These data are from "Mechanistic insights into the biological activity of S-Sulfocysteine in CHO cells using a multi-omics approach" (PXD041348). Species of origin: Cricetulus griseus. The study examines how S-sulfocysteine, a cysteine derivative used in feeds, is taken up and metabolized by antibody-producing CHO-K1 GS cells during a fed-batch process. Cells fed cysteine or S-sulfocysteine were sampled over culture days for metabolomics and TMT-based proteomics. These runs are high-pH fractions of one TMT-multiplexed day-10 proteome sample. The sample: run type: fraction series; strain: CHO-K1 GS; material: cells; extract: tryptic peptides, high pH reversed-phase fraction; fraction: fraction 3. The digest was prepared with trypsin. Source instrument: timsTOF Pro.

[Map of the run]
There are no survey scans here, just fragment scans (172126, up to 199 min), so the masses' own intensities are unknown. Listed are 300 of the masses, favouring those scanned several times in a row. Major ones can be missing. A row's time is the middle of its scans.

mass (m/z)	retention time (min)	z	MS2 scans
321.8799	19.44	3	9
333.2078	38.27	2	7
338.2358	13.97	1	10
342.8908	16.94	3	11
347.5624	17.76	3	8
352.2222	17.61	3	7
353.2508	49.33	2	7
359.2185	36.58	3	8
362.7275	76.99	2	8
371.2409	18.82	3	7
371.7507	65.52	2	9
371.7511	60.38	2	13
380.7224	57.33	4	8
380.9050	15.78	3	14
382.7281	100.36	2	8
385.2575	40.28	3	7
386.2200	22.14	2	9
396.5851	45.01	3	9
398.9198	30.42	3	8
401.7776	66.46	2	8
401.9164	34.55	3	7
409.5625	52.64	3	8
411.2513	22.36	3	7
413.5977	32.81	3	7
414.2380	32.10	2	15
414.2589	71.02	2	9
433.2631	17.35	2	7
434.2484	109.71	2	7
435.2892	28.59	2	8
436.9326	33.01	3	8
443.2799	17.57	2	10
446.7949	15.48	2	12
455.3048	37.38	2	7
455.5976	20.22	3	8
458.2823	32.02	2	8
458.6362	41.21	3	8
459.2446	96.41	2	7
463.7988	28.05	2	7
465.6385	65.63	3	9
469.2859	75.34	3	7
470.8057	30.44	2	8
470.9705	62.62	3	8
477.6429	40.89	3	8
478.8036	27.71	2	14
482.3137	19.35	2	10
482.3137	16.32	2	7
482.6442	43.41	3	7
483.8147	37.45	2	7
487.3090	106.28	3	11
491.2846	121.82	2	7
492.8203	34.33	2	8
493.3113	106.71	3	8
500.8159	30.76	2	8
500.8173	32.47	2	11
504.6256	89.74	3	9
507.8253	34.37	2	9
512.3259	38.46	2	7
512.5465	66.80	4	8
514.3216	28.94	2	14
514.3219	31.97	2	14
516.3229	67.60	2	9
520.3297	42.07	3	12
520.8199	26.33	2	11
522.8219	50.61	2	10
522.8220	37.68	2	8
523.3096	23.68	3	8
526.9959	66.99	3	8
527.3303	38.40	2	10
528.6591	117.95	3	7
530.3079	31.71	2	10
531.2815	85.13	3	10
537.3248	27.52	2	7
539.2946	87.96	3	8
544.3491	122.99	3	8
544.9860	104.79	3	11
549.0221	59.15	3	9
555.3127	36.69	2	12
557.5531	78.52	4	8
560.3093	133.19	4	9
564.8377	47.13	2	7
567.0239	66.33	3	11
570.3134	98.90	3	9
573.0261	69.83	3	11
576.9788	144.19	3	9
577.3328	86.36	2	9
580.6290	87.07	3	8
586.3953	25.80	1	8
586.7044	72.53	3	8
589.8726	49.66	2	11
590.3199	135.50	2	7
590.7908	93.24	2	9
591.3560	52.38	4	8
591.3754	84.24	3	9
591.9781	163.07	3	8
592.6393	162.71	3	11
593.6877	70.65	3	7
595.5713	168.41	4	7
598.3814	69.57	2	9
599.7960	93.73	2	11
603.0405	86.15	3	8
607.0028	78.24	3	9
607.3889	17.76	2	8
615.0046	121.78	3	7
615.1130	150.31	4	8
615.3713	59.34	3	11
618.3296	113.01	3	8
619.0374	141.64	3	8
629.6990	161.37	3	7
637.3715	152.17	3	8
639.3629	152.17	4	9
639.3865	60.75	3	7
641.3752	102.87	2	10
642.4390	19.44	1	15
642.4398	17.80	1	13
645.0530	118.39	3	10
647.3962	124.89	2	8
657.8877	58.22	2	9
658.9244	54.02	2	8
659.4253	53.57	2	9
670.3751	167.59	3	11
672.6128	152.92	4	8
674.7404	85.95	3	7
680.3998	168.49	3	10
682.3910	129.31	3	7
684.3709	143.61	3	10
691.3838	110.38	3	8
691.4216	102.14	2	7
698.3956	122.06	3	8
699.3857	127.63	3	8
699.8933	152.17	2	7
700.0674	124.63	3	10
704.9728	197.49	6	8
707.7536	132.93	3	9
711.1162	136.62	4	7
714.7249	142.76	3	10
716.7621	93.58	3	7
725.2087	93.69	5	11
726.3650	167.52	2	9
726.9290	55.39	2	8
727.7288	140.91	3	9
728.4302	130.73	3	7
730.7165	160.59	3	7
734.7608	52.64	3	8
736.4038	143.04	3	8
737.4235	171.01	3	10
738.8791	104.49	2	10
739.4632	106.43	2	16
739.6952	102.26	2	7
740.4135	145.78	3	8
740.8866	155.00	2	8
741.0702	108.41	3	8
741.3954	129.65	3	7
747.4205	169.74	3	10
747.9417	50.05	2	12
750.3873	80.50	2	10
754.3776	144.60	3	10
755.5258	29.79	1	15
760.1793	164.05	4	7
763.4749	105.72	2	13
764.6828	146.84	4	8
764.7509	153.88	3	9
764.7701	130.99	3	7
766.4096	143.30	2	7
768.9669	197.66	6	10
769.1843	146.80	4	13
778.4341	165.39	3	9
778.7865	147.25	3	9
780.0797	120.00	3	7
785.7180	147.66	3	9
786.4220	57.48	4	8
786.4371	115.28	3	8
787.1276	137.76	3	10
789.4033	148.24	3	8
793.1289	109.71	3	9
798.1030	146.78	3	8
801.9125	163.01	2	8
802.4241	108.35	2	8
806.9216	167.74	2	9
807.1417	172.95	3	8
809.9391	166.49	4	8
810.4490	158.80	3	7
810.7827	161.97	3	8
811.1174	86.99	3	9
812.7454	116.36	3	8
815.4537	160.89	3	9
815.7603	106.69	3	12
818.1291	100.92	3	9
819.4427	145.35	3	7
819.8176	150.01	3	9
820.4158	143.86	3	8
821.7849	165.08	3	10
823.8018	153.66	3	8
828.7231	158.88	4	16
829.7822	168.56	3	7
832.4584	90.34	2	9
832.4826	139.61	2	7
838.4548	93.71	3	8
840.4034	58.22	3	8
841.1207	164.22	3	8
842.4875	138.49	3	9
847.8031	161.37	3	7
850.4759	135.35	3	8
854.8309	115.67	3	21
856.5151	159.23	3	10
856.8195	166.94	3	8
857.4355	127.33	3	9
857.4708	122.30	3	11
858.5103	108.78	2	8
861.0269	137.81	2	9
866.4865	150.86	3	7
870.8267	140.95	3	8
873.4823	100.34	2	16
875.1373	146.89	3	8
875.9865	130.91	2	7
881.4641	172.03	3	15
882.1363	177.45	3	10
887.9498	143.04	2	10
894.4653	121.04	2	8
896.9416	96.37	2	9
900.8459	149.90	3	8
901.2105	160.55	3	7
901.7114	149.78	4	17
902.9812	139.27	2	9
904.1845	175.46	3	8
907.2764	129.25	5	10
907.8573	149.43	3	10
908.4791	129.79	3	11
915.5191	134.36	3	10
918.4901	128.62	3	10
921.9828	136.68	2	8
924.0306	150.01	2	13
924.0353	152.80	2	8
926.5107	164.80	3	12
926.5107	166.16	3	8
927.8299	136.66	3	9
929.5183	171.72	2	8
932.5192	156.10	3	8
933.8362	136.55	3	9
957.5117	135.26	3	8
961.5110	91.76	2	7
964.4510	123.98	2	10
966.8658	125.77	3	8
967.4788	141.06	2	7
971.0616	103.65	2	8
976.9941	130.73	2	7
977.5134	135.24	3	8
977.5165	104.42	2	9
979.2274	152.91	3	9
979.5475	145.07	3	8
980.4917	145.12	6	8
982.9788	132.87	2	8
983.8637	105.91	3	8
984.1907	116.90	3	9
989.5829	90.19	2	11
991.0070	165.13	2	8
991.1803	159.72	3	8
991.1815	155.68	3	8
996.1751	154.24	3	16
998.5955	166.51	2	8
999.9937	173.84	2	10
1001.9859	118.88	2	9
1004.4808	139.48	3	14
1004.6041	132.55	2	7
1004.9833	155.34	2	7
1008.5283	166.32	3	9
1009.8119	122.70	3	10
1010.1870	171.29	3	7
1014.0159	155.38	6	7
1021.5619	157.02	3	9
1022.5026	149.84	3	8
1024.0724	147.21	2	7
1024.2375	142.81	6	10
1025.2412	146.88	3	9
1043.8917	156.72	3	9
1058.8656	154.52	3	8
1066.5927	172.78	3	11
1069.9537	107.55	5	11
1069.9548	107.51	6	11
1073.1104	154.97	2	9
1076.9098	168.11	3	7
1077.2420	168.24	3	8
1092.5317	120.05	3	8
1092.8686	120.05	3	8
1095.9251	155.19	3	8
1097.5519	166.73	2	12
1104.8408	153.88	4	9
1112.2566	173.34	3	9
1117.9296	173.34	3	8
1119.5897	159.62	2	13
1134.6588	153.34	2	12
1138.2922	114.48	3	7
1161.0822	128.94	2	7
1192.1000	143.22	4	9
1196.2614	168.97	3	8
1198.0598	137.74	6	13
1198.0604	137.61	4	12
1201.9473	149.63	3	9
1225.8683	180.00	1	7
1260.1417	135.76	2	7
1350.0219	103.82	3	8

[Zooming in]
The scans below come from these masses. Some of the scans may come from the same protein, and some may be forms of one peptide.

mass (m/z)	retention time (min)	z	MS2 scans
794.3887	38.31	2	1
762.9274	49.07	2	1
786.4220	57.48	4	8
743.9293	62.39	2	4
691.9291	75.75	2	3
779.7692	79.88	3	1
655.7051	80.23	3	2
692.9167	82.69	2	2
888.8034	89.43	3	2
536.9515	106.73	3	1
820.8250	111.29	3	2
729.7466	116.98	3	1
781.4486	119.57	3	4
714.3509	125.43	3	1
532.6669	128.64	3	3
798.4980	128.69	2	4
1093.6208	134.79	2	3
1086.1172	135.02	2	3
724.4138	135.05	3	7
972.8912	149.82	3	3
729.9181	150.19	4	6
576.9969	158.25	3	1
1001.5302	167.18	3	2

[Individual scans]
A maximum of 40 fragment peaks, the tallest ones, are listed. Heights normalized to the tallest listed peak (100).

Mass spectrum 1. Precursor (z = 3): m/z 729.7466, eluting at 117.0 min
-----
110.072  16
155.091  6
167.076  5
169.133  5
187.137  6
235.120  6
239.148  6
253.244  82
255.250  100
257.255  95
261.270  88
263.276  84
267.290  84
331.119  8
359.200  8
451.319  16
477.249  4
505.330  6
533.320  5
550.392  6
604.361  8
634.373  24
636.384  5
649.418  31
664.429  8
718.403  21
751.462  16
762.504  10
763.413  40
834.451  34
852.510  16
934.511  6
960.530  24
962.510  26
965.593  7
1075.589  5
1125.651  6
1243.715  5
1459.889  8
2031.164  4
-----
Proposed peptide: (tmtpro)-SLEEAQLM(ox)LTSNVK(tmtpro)
Reliability: 0.99
Could also be: none
Interpreted peaks:
mz,ion
451.32,y1
550.39,y2
664.43,y3
751.46,y4
852.51,y5
965.59,y6
505.33,b2
634.37,b3
763.41,b4
834.45,b5
962.51,b6
1075.59,b7
934.51,a6
Another precursor seems to contribute: (tmtpro)-DLANLEVPHELPTK(tmtpro) (3+), giving b3 604.36, y3 649.42, b4 718.40, y4 762.50, b6 960.53, y7 1125.65

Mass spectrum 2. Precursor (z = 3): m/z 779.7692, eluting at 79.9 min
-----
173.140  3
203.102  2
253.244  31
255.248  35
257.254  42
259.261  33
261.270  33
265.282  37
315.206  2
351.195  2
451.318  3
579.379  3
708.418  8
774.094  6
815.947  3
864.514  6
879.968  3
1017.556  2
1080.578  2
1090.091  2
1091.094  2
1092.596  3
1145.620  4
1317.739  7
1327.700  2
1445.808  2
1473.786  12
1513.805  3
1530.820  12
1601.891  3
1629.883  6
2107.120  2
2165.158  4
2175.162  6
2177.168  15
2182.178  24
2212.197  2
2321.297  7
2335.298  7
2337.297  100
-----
Proposed peptide: (tmtpro)-QREELGQSLQGVEQK(tmtpro)
Reliability: 0.90
Could also be: none
Interpreted peaks:
mz,ion
451.32,y1
579.38,y2
708.42,y3
864.51,y5
1017.56,b6
1145.62,b7
1473.79,b10
1530.82,b11
1629.88,b12
879.97,b13^2
1601.89,y12-H2O
351.20,b3-NH3^2
1513.81,b11-NH3
1445.81,a10
774.09,precursor-NH3^3
2337.30,precursor

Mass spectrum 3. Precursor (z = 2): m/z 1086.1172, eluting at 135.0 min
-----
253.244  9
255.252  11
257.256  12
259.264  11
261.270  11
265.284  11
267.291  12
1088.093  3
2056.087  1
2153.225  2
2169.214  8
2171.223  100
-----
Proposed peptide: (tmtpro)-SLEEAQLMLTSNVK(tmtpro)
Reliability: 0.60
Could also be: anything else, probability 0.40
Interpreted peaks:
mz,ion
2171.22,precursor

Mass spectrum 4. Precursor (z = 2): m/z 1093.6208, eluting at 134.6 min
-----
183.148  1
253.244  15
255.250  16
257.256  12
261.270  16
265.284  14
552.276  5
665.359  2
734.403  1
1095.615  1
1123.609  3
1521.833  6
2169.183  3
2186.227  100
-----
Proposed peptide: (tmtpro)-SINDNIAIFTDVQK(tmtpro)
Reliability: 0.60
Could also be: anything else, probability 0.40
Interpreted peaks:
mz,ion
734.40,b4
2186.23,precursor

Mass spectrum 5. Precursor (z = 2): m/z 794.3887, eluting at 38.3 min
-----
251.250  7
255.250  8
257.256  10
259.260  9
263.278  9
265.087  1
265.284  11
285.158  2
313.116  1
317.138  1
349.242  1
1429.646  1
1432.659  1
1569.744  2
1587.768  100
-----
Proposed peptide: (tmtpro)-SSAAAAASSASC(cam)SR
Reliability: 0.60
Could also be: anything else, probability 0.40
Interpreted peaks:
mz,ion
1587.77,precursor

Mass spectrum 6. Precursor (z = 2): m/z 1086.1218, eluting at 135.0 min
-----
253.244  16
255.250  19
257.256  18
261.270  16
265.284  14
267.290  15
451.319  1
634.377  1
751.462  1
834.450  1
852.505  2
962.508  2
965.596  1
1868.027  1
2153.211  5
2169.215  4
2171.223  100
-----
Against scan 1, the neutral mass is about 15.99 Da lighter. Shared peaks include scan 1's b3, b5, b6, y1, y4, y5 and y6.
Proposed peptide: (tmtpro)-SLEEAQLMLTSNVK(tmtpro)
Reliability: 0.90
Could also be: none
Interpreted peaks:
mz,ion
451.32,y1
751.46,y4
852.51,y5
965.60,y6
634.38,b3
834.45,b5
962.51,b6
2171.22,precursor

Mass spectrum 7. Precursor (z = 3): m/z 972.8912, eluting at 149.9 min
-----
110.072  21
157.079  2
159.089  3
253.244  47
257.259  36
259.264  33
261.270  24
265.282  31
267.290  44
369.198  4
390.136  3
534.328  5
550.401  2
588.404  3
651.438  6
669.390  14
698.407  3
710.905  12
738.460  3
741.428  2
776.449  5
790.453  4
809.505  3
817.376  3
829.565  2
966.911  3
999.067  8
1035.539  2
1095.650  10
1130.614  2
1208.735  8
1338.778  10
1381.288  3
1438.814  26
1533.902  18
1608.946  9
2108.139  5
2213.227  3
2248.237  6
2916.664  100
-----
Proposed peptide: (tmtpro)-LAVLQEHLETLGPSSDLASTVK(tmtpro)
Reliability: 0.90
Could also be: none
Interpreted peaks:
mz,ion
651.44,y3
738.46,y4
809.51,y5
790.45,y13^2
588.40,b3
1095.65,b7
1208.74,b8
669.39,b9^2
1438.81,b10
776.45,b11^2
1608.95,b12
2108.14,b17
1035.54,y17-H2O^2
710.91,b10-H2O^2
1533.90,b11-H2O
2248.24,b19-H2O
2916.66,precursor
110.07,H immonium

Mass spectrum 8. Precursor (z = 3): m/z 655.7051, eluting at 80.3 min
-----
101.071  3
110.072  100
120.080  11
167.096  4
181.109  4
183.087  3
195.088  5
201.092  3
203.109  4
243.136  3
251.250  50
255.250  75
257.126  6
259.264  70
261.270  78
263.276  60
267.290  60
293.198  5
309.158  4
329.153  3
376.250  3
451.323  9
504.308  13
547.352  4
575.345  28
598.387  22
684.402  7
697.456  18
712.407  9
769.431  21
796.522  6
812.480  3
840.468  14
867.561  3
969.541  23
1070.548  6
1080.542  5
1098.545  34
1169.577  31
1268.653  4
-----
Proposed peptide: (tmtpro)-AQAHGAEEAVVFK(tmtpro)
Reliability: 0.99
Could also be: none
Interpreted peaks:
mz,ion
451.32,y1
598.39,y2
697.46,y3
796.52,y4
867.56,y5
376.25,b1
504.31,b2
575.35,b3
712.41,b4
769.43,b5
840.47,b6
1098.55,b8
1169.58,b9
1268.65,b10
1080.54,b8-H2O
547.35,a3
1070.55,a8
195.09,internal HG
101.07,Q immonium
110.07,H immonium
120.08,F immonium

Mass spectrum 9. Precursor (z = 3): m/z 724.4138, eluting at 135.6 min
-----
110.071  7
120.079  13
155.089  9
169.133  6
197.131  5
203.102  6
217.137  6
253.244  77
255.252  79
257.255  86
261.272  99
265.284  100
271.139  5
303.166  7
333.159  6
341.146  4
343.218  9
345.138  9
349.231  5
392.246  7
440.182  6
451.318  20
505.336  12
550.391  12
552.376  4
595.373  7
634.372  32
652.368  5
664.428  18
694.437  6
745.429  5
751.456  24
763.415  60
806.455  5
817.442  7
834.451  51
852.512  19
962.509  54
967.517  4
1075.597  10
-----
Same neutral mass as scan 6, in a different charge state. The peaks in common include that scan's b3, b5, b6, y1, y4 and y5.
Proposed peptide: (tmtpro)-SLEEAQLMLTSNVK(tmtpro)
Reliability: 0.99
Could also be: none
Interpreted peaks:
mz,ion
451.32,y1
550.39,y2
664.43,y3
751.46,y4
852.51,y5
392.25,b1
505.34,b2
634.37,b3
763.42,b4
834.45,b5
962.51,b6
1075.60,b7
806.46,a5

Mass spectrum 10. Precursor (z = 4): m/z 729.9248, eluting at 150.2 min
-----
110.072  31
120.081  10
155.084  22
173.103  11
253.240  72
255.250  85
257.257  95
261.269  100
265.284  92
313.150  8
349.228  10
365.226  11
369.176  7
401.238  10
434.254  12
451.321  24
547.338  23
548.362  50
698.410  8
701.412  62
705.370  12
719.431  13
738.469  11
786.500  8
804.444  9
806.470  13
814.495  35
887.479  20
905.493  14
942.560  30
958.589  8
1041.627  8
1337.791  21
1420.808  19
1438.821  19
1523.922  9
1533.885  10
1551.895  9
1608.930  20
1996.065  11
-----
The same neutral mass as scan 7, at another charge and at about the same time. The peaks in common include that scan's b10, b12 and y4.
Proposed peptide: (tmtpro)-LAVLQEHLETLGPSSDLASTVK(tmtpro)
Reliability: 0.90
Could also be: none
Interpreted peaks:
mz,ion
451.32,y1
738.47,y4
958.59,b6
1438.82,b10
1551.90,b11
1608.93,b12
1420.81,b10-H2O
1533.89,b11-H2O
1523.92,a11
110.07,H immonium

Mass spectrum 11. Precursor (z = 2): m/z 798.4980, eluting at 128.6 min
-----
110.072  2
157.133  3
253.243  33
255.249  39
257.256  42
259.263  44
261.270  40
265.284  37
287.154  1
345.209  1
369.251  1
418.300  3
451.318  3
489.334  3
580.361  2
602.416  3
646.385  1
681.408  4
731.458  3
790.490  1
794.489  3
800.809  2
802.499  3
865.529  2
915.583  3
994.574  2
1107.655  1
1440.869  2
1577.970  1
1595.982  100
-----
Proposed peptide: (tmtpro)-LALEALTEK(tmtpro)
Reliability: 0.90
Could also be: none
Interpreted peaks:
mz,ion
451.32,y1
580.36,y2
681.41,y3
794.49,y4
865.53,y5
994.57,y6
1107.66,y7
418.30,b1
489.33,b2
602.42,b3
731.46,b4
802.50,b5
915.58,b6
1595.98,precursor

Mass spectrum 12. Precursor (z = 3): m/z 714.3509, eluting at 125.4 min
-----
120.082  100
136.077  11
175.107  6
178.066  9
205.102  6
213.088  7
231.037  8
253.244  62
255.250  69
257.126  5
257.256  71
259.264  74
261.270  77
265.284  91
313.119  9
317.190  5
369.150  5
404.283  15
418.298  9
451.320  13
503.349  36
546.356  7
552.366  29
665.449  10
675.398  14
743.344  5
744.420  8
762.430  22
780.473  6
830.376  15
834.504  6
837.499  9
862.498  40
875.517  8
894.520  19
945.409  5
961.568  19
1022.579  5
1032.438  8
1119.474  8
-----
Proposed peptide: (tmtpro)-LQESLFSSDSGFSNYR
Reliability: 0.99
Could also be: none
Interpreted peaks:
mz,ion
743.34,y6
830.38,y7
945.41,y8
1032.44,y9
1119.47,y10
418.30,b1
546.36,b2
675.40,b3
762.43,b4
875.52,b5
1022.58,b6
744.42,b4-H2O
120.08,F immonium
136.08,Y immonium

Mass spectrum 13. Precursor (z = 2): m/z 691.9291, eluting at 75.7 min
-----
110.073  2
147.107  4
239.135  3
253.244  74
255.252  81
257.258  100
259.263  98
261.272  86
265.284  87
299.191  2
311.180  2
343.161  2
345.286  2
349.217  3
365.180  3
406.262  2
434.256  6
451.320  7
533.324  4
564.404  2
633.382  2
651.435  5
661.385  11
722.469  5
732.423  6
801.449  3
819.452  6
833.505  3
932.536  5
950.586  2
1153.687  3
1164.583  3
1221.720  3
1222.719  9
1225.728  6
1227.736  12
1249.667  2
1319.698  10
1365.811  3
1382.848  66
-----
Proposed peptide: (tmtpro)-EVQASLK(tmtpro)
Reliability: 0.90
Could also be: none
Interpreted peaks:
mz,ion
451.32,y1
564.40,y2
651.44,y3
722.47,y4
434.26,b1
533.32,b2
661.39,b3
732.42,b4
819.45,b5
932.54,b6
833.51,y5-NH3
801.45,b5-H2O
406.26,a1
633.38,a3
1382.85,precursor

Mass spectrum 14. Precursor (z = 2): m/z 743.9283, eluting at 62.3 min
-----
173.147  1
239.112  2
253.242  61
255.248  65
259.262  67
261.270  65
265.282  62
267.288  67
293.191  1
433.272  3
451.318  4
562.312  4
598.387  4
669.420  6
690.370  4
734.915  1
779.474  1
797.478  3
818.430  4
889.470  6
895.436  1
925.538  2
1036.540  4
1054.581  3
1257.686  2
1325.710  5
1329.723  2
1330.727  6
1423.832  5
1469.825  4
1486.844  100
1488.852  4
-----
Proposed peptide: (tmtpro)-QEQQAFK(tmtpro)
Reliability: 0.90
Could also be: none
Interpreted peaks:
mz,ion
451.32,y1
598.39,y2
669.42,y3
797.48,y4
925.54,y5
1054.58,y6
433.27,b1
562.31,b2
690.37,b3
818.43,b4
889.47,b5
1036.54,b6
779.47,y4-H2O
734.92,precursor-H2O^2
1486.84,precursor

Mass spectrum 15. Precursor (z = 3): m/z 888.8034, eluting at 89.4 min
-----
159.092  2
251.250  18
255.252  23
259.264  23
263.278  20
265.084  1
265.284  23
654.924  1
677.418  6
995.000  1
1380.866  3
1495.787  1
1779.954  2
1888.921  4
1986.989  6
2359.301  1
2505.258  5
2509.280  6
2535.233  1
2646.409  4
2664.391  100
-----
Proposed peptide: (tmtpro)-WQETC(cam)C(cam)DATK(tmtpro)VPEK(tmtpro)
Reliability: 0.60
Could also be: anything else, probability 0.40
Interpreted peaks:
mz,ion
677.42,y3
1380.87,y7
1888.92,b10
2664.39,precursor
159.09,W immonium

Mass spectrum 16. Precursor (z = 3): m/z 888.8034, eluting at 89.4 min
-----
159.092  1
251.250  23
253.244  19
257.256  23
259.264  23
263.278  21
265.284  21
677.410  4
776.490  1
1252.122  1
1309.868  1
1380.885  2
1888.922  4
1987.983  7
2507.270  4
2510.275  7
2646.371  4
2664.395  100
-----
Proposed peptide: (tmtpro)-WQETC(cam)C(cam)DATK(tmtpro)VPEK(tmtpro)
Reliability: 0.60
Could also be: anything else, probability 0.40
Interpreted peaks:
mz,ion
677.41,y3
776.49,y4
1380.89,y7
1888.92,b10
1987.98,b11
2664.40,precursor
159.09,W immonium

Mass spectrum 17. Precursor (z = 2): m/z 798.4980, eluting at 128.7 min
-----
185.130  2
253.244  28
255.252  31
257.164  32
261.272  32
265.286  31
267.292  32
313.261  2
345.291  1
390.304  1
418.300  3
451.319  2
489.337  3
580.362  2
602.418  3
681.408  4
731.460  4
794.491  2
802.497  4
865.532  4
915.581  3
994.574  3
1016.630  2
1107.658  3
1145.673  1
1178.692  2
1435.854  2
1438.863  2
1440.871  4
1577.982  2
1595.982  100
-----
The same precursor as scan 11 and at about the same time. The peaks in common include scan 11's b6, y1, y2, y3, y4, y5, y6 and y7.
Proposed peptide: (tmtpro)-LALEALTEK(tmtpro)
Reliability: 0.90
Could also be: none
Interpreted peaks:
mz,ion
451.32,y1
580.36,y2
681.41,y3
794.49,y4
865.53,y5
994.57,y6
1107.66,y7
1178.69,y8
418.30,b1
489.34,b2
602.42,b3
731.46,b4
802.50,b5
915.58,b6
1016.63,b7
1145.67,b8
390.30,a1
1595.98,precursor

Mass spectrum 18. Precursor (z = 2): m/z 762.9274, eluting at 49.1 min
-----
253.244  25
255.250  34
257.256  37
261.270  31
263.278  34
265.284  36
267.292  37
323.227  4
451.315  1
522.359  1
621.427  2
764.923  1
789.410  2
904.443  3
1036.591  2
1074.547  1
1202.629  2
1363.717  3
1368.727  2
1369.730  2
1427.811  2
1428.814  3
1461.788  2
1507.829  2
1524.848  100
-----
Proposed peptide: (tmtpro)-PSGGADDVAK(tmtpro)
Reliability: 0.85
Could also be: anything else, probability 0.15
Interpreted peaks:
mz,ion
451.32,y1
522.36,y2
621.43,y3
789.41,b6
904.44,b7
1074.55,b9
1524.85,precursor

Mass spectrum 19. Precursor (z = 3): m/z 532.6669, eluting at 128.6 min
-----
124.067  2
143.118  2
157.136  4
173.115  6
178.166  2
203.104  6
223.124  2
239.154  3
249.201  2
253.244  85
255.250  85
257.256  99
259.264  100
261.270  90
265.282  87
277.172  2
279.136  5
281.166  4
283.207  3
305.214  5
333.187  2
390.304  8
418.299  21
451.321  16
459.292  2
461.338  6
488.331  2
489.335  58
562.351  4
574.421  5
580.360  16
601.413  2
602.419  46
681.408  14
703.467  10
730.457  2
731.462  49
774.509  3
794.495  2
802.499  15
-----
Same neutral mass as scan 11, at another charge and at about the same time. The peaks in common include scan 11's b2, b3, b4, b5, y1, y2, y3 and y4.
Proposed peptide: (tmtpro)-LALEALTEK(tmtpro)
Reliability: 0.99
Could also be: none
Interpreted peaks:
mz,ion
451.32,y1
580.36,y2
681.41,y3
794.50,y4
418.30,b1
489.34,b2
602.42,b3
731.46,b4
802.50,b5
562.35,y2-H2O
390.30,a1
461.34,a2
574.42,a3
703.47,a4
774.51,a5
305.21,intact tag

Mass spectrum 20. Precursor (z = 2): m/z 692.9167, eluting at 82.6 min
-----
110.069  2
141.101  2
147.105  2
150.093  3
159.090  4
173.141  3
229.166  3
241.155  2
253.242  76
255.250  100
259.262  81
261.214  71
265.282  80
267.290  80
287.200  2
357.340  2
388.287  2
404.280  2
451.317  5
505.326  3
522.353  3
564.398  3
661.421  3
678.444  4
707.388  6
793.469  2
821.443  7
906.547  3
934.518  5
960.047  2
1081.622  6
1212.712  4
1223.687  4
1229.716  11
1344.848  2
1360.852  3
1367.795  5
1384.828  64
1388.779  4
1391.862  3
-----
Proposed peptide: (tmtpro)-SSLDNLK(tmtpro)
Reliability: 0.80
Could also be: anything else, probability 0.20
Interpreted peaks:
mz,ion
451.32,y1
564.40,y2
678.44,y3
793.47,y4
906.55,y5
707.39,b4
821.44,b5
934.52,b6
661.42,y3-NH3
1384.83,precursor

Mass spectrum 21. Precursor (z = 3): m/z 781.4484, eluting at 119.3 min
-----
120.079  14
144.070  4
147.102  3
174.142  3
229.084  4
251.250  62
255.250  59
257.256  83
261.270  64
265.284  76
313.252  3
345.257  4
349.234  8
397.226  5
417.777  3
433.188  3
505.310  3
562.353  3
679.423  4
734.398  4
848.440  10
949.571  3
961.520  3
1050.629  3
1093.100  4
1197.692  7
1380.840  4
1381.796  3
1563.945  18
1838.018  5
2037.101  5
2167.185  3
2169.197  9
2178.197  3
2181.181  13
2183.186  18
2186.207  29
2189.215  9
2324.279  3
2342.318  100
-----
Proposed peptide: (tmtpro)-SINDNIAIFTDVQK(tmtpro)R
Reliability: 0.90
Could also be: none
Interpreted peaks:
mz,ion
417.78,y4^2
949.57,y5
1050.63,y6
1197.69,y7
1381.80,y9
1838.02,y13
734.40,b4
848.44,b5
961.52,b6
2342.32,precursor
120.08,F immonium

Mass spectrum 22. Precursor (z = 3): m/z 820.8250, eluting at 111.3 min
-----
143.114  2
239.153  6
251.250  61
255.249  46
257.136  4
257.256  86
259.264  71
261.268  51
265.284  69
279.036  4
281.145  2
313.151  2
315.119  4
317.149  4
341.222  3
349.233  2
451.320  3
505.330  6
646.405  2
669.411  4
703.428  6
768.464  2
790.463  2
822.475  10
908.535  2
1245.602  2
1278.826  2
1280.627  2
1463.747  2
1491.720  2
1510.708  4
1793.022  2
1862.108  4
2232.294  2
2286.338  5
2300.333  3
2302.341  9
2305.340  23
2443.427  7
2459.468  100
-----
Proposed peptide: (tmtpro)-ELVSLK(tmtpro)QEQQAFK(tmtpro)
Reliability: 0.90
Could also be: none
Interpreted peaks:
mz,ion
451.32,y1
646.41,b3
1278.83,b6
768.46,b8^2

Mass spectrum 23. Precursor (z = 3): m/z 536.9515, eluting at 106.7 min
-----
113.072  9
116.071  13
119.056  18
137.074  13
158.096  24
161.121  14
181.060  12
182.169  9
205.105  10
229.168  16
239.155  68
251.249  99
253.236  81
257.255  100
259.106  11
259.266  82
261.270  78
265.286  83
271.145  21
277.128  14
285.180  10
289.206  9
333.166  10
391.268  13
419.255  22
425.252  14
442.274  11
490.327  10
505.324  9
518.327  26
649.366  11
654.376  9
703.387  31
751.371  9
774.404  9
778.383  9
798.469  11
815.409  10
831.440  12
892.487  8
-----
Proposed peptide: (tmtpro)-NVMEQFNPGLR
Reliability: 0.90
Could also be: none
Interpreted peaks:
mz,ion
442.27,y4
703.39,y6
831.44,y7
419.26,b1
518.33,b2
649.37,b3
425.25,y4-NH3
391.27,a1
490.33,a2

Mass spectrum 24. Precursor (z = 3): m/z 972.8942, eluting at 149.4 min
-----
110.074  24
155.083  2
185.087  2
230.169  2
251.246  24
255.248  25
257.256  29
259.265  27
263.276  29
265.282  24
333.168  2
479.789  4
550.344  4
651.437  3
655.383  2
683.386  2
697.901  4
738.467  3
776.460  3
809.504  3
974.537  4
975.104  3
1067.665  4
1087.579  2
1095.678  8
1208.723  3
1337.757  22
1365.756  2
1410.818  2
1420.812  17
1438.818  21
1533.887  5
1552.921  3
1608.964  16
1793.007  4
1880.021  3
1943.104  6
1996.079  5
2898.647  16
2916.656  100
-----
The same precursor as scan 7. The peaks in common include scan 7's b8, b10, b11^2, y3, y4 and y5.
Proposed peptide: (tmtpro)-LAVLQEHLETLGPSSDLASTVK(tmtpro)
Reliability: 0.90
Could also be: none
Interpreted peaks:
mz,ion
651.44,y3
738.47,y4
809.50,y5
1365.76,y11
683.39,y11^2
1208.72,b8
1337.76,b9
1438.82,b10
776.46,b11^2
1793.01,b14
1880.02,b15
1420.81,b10-H2O
1533.89,b11-H2O
1410.82,a10
2916.66,precursor
110.07,H immonium

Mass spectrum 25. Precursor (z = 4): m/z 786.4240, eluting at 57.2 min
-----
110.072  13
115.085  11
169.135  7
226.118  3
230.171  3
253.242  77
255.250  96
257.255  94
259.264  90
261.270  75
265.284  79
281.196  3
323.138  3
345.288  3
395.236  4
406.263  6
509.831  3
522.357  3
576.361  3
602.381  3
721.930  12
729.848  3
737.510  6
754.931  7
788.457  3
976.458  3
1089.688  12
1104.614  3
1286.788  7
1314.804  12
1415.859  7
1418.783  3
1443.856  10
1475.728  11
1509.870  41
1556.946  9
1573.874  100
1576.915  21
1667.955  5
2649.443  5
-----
Proposed peptide: (tmtpro)-K(tmtpro)PPSAPQQPQPPAPHPQQQHPQN
Reliability: 0.90
Could also be: none
Interpreted peaks:
mz,ion
976.46,y8
1475.73,y13
737.51,b1
509.83,b4^2
1089.69,b5
1314.80,b7
721.93,b8^2
1667.96,b10
729.85,y13-NH3^2
110.07,H immonium

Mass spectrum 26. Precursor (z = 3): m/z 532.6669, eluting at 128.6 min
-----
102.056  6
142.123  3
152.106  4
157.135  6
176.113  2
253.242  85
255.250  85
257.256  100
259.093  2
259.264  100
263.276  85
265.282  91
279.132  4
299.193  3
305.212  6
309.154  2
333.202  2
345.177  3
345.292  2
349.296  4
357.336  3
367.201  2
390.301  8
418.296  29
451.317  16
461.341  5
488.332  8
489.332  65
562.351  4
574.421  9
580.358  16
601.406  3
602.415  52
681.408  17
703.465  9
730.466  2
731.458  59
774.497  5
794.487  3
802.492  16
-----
The same precursor as scan 19 and at about the same time. Shared peaks include that scan's b2, b3, b4, b5, y1, y2, y3 and y4.
Proposed peptide: (tmtpro)-LALEALTEK(tmtpro)
Reliability: 0.99
Could also be: none
Interpreted peaks:
mz,ion
451.32,y1
580.36,y2
681.41,y3
794.49,y4
418.30,b1
489.33,b2
602.42,b3
731.46,b4
802.49,b5
562.35,y2-H2O
390.30,a1
461.34,a2
574.42,a3
703.47,a4
774.50,a5
305.21,intact tag

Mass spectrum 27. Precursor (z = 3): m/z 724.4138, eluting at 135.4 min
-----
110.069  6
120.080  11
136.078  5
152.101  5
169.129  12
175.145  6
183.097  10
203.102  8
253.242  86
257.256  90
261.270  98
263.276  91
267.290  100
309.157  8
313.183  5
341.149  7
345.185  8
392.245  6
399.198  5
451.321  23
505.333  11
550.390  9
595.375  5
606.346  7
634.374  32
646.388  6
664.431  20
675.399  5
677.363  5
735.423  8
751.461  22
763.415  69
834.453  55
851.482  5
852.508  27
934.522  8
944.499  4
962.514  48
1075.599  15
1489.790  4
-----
Same precursor as scan 9 and at about the same time. The peaks in common include scan 9's b5, b6, b7, y1, y2, y3, y4 and y5.
Proposed peptide: (tmtpro)-SLEEAQLMLTSNVK(tmtpro)
Reliability: 0.99
Could also be: none
Interpreted peaks:
mz,ion
451.32,y1
550.39,y2
664.43,y3
751.46,y4
852.51,y5
392.25,b1
505.33,b2
634.37,b3
763.42,b4
834.45,b5
962.51,b6
1075.60,b7
944.50,b6-H2O
1489.79,b11-H2O
735.42,a4
934.52,a6

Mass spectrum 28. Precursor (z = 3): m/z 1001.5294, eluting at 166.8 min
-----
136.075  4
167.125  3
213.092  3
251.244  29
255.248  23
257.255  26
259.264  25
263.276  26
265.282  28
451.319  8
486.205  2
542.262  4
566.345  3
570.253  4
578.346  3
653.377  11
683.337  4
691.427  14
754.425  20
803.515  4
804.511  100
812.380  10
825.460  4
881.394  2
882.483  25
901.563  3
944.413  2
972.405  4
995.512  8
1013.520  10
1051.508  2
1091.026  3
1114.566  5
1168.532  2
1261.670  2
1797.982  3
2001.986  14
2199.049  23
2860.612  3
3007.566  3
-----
Proposed peptide: (tmtpro)-SSVIIPPPDYLEC(cam)LTMGATSDK(tmtpro)
Reliability: 0.99
Could also be: none
Interpreted peaks:
mz,ion
451.32,y1
566.35,y2
653.38,y3
754.43,y4
825.46,y5
882.48,y6
1013.52,y7
1114.57,y8
1051.51,y16^2
2199.05,y17
578.35,b3
691.43,b4
804.51,b5
901.56,b6
1091.03,y17-H2O^2
995.51,precursor-H2O^3
570.25,internal PPPDY
683.34,internal PPPDYL
136.08,Y immonium

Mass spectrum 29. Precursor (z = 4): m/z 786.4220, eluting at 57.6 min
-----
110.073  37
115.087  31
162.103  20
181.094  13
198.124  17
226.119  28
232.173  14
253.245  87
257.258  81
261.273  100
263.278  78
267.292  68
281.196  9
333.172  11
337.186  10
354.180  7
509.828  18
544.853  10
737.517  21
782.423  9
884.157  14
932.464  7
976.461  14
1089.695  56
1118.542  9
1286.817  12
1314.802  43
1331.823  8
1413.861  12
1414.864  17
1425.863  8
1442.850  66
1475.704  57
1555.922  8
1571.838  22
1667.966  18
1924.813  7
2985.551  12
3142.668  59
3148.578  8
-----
Same precursor as scan 25 and at about the same time. Shared peaks include scan 25's b1, b4^2, b5, b7, b10, y8 and y13.
Proposed peptide: (tmtpro)-K(tmtpro)PPSAPQQPQPPAPHPQQQHPQN
Reliability: 0.90
Could also be: none
Interpreted peaks:
mz,ion
976.46,y8
1475.70,y13
737.52,b1
509.83,b4^2
1089.70,b5
1314.80,b7
1442.85,b8
1667.97,b10
1414.86,a8
1571.84,precursor^2
3142.67,precursor
110.07,H immonium

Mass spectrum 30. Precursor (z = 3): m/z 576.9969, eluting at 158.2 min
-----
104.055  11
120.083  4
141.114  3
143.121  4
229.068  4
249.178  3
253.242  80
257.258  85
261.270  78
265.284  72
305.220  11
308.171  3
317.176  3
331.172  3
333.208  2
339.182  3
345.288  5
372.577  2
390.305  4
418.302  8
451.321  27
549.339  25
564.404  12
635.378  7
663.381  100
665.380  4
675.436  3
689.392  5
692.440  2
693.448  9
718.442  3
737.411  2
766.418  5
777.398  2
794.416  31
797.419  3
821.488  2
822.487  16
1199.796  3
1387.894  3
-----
Proposed peptide: (tmtpro)-IMNMIEEIK(tmtpro)
Reliability: 0.99
Could also be: none
Interpreted peaks:
mz,ion
451.32,y1
564.40,y2
693.45,y3
822.49,y4
418.30,b1
549.34,b2
663.38,b3
794.42,b4
675.44,y3-H2O
777.40,b4-NH3
390.31,a1
635.38,a3
104.06,M immonium

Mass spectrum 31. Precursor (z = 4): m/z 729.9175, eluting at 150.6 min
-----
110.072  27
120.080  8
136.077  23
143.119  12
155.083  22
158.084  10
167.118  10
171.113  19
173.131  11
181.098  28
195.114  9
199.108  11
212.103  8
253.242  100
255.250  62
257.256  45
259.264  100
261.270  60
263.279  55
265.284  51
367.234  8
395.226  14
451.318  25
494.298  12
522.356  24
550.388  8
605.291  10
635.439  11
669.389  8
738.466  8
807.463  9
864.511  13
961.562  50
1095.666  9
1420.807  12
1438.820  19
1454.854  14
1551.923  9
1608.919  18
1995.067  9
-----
The same neutral mass as scan 7, in a different charge state. The peaks in common include that scan's b9^2, b10, b12 and y4.
Proposed peptide: (tmtpro)-LAVLQEHLETLGPSSDLASTVK(tmtpro)
Reliability: 0.90
Could also be: none
Interpreted peaks:
mz,ion
451.32,y1
550.39,y2
738.47,y4
669.39,b9^2
1438.82,b10
1608.92,b12
1995.07,b16
1420.81,b10-H2O
110.07,H immonium

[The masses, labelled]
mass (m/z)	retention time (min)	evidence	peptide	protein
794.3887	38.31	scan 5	(tmtpro)-SSAAAAASSASC(cam)SR (uncertain)	Ckap4, if the peptide is right
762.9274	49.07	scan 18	(tmtpro)-PSGGADDVAK(tmtpro)	Ckap4
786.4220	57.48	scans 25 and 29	(tmtpro)-K(tmtpro)PPSAPQQPQPPAPHPQQQHPQN	Ckap4
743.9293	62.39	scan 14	(tmtpro)-QEQQAFK(tmtpro)	Ckap4
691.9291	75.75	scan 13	(tmtpro)-EVQASLK(tmtpro)	Ckap4
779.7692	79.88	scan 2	(tmtpro)-QREELGQSLQGVEQK(tmtpro)	Ckap4
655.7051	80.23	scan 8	(tmtpro)-AQAHGAEEAVVFK(tmtpro)	Ckap4
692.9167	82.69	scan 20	(tmtpro)-SSLDNLK(tmtpro) (uncertain)	Ckap4, if the peptide is right
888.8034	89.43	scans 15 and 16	(tmtpro)-WQETC(cam)C(cam)DATK(tmtpro)VPEK(tmtpro) (uncertain)	BAR/IMD domain-containing adapter protein 2-like 1 (A0A061I0V1), if the peptide is right
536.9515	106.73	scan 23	(tmtpro)-NVMEQFNPGLR	BAR/IMD domain-containing adapter protein 2-like 1 (A0A061I0V1)
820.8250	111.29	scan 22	(tmtpro)-ELVSLK(tmtpro)QEQQAFK(tmtpro)	Ckap4
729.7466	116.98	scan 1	(tmtpro)-SLEEAQLM(ox)LTSNVK(tmtpro)	Ckap4
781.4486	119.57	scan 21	(tmtpro)-SINDNIAIFTDVQK(tmtpro)R	Ckap4
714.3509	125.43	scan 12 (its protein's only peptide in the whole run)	(tmtpro)-LQESLFSSDSGFSNYR	Dgat1 (rests on one peptide)
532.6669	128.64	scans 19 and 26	(tmtpro)-LALEALTEK(tmtpro)	Ckap4
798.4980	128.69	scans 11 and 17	(tmtpro)-LALEALTEK(tmtpro)	Ckap4
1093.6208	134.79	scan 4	(tmtpro)-SINDNIAIFTDVQK(tmtpro) (uncertain)	Ckap4, if the peptide is right
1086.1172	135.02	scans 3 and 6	(tmtpro)-SLEEAQLMLTSNVK(tmtpro)	Ckap4
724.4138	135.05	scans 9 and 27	(tmtpro)-SLEEAQLMLTSNVK(tmtpro)	Ckap4
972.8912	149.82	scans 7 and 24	(tmtpro)-LAVLQEHLETLGPSSDLASTVK(tmtpro)	a variant or close relative of Ckap4
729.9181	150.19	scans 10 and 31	(tmtpro)-LAVLQEHLETLGPSSDLASTVK(tmtpro)	a variant or close relative of Ckap4
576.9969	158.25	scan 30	(tmtpro)-IMNMIEEIK(tmtpro)	BAR/IMD domain-containing adapter protein 2-like 1 (A0A061I0V1)
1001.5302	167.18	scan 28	(tmtpro)-SSVIIPPPDYLEC(cam)LTMGATSDK(tmtpro)	BAR/IMD domain-containing adapter protein 2-like 1 (A0A061I0V1)

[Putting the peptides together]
- Scans 1, 2, 6, 7, 8, 9, 10, 11, 13, 14, 17, 18, 19, 21, 22, 24, 25, 26, 27, 29 and 31: 11 peptides of Cytoskeleton-associated protein 4 isoform X2 (Ckap4, A0A9J7F639) or of its close relatives. Scans 3, 4, 5 and 20 may belong here too.
- Scans 23, 28 and 30: 3 peptides of BAR/IMD domain-containing adapter protein 2-like 1 (H671_4g13261, A0A061I0V1). These scans cover residues 34-44, 255-263 and 446-467 of its 531 residues. Scans 15 and 16 may belong here too.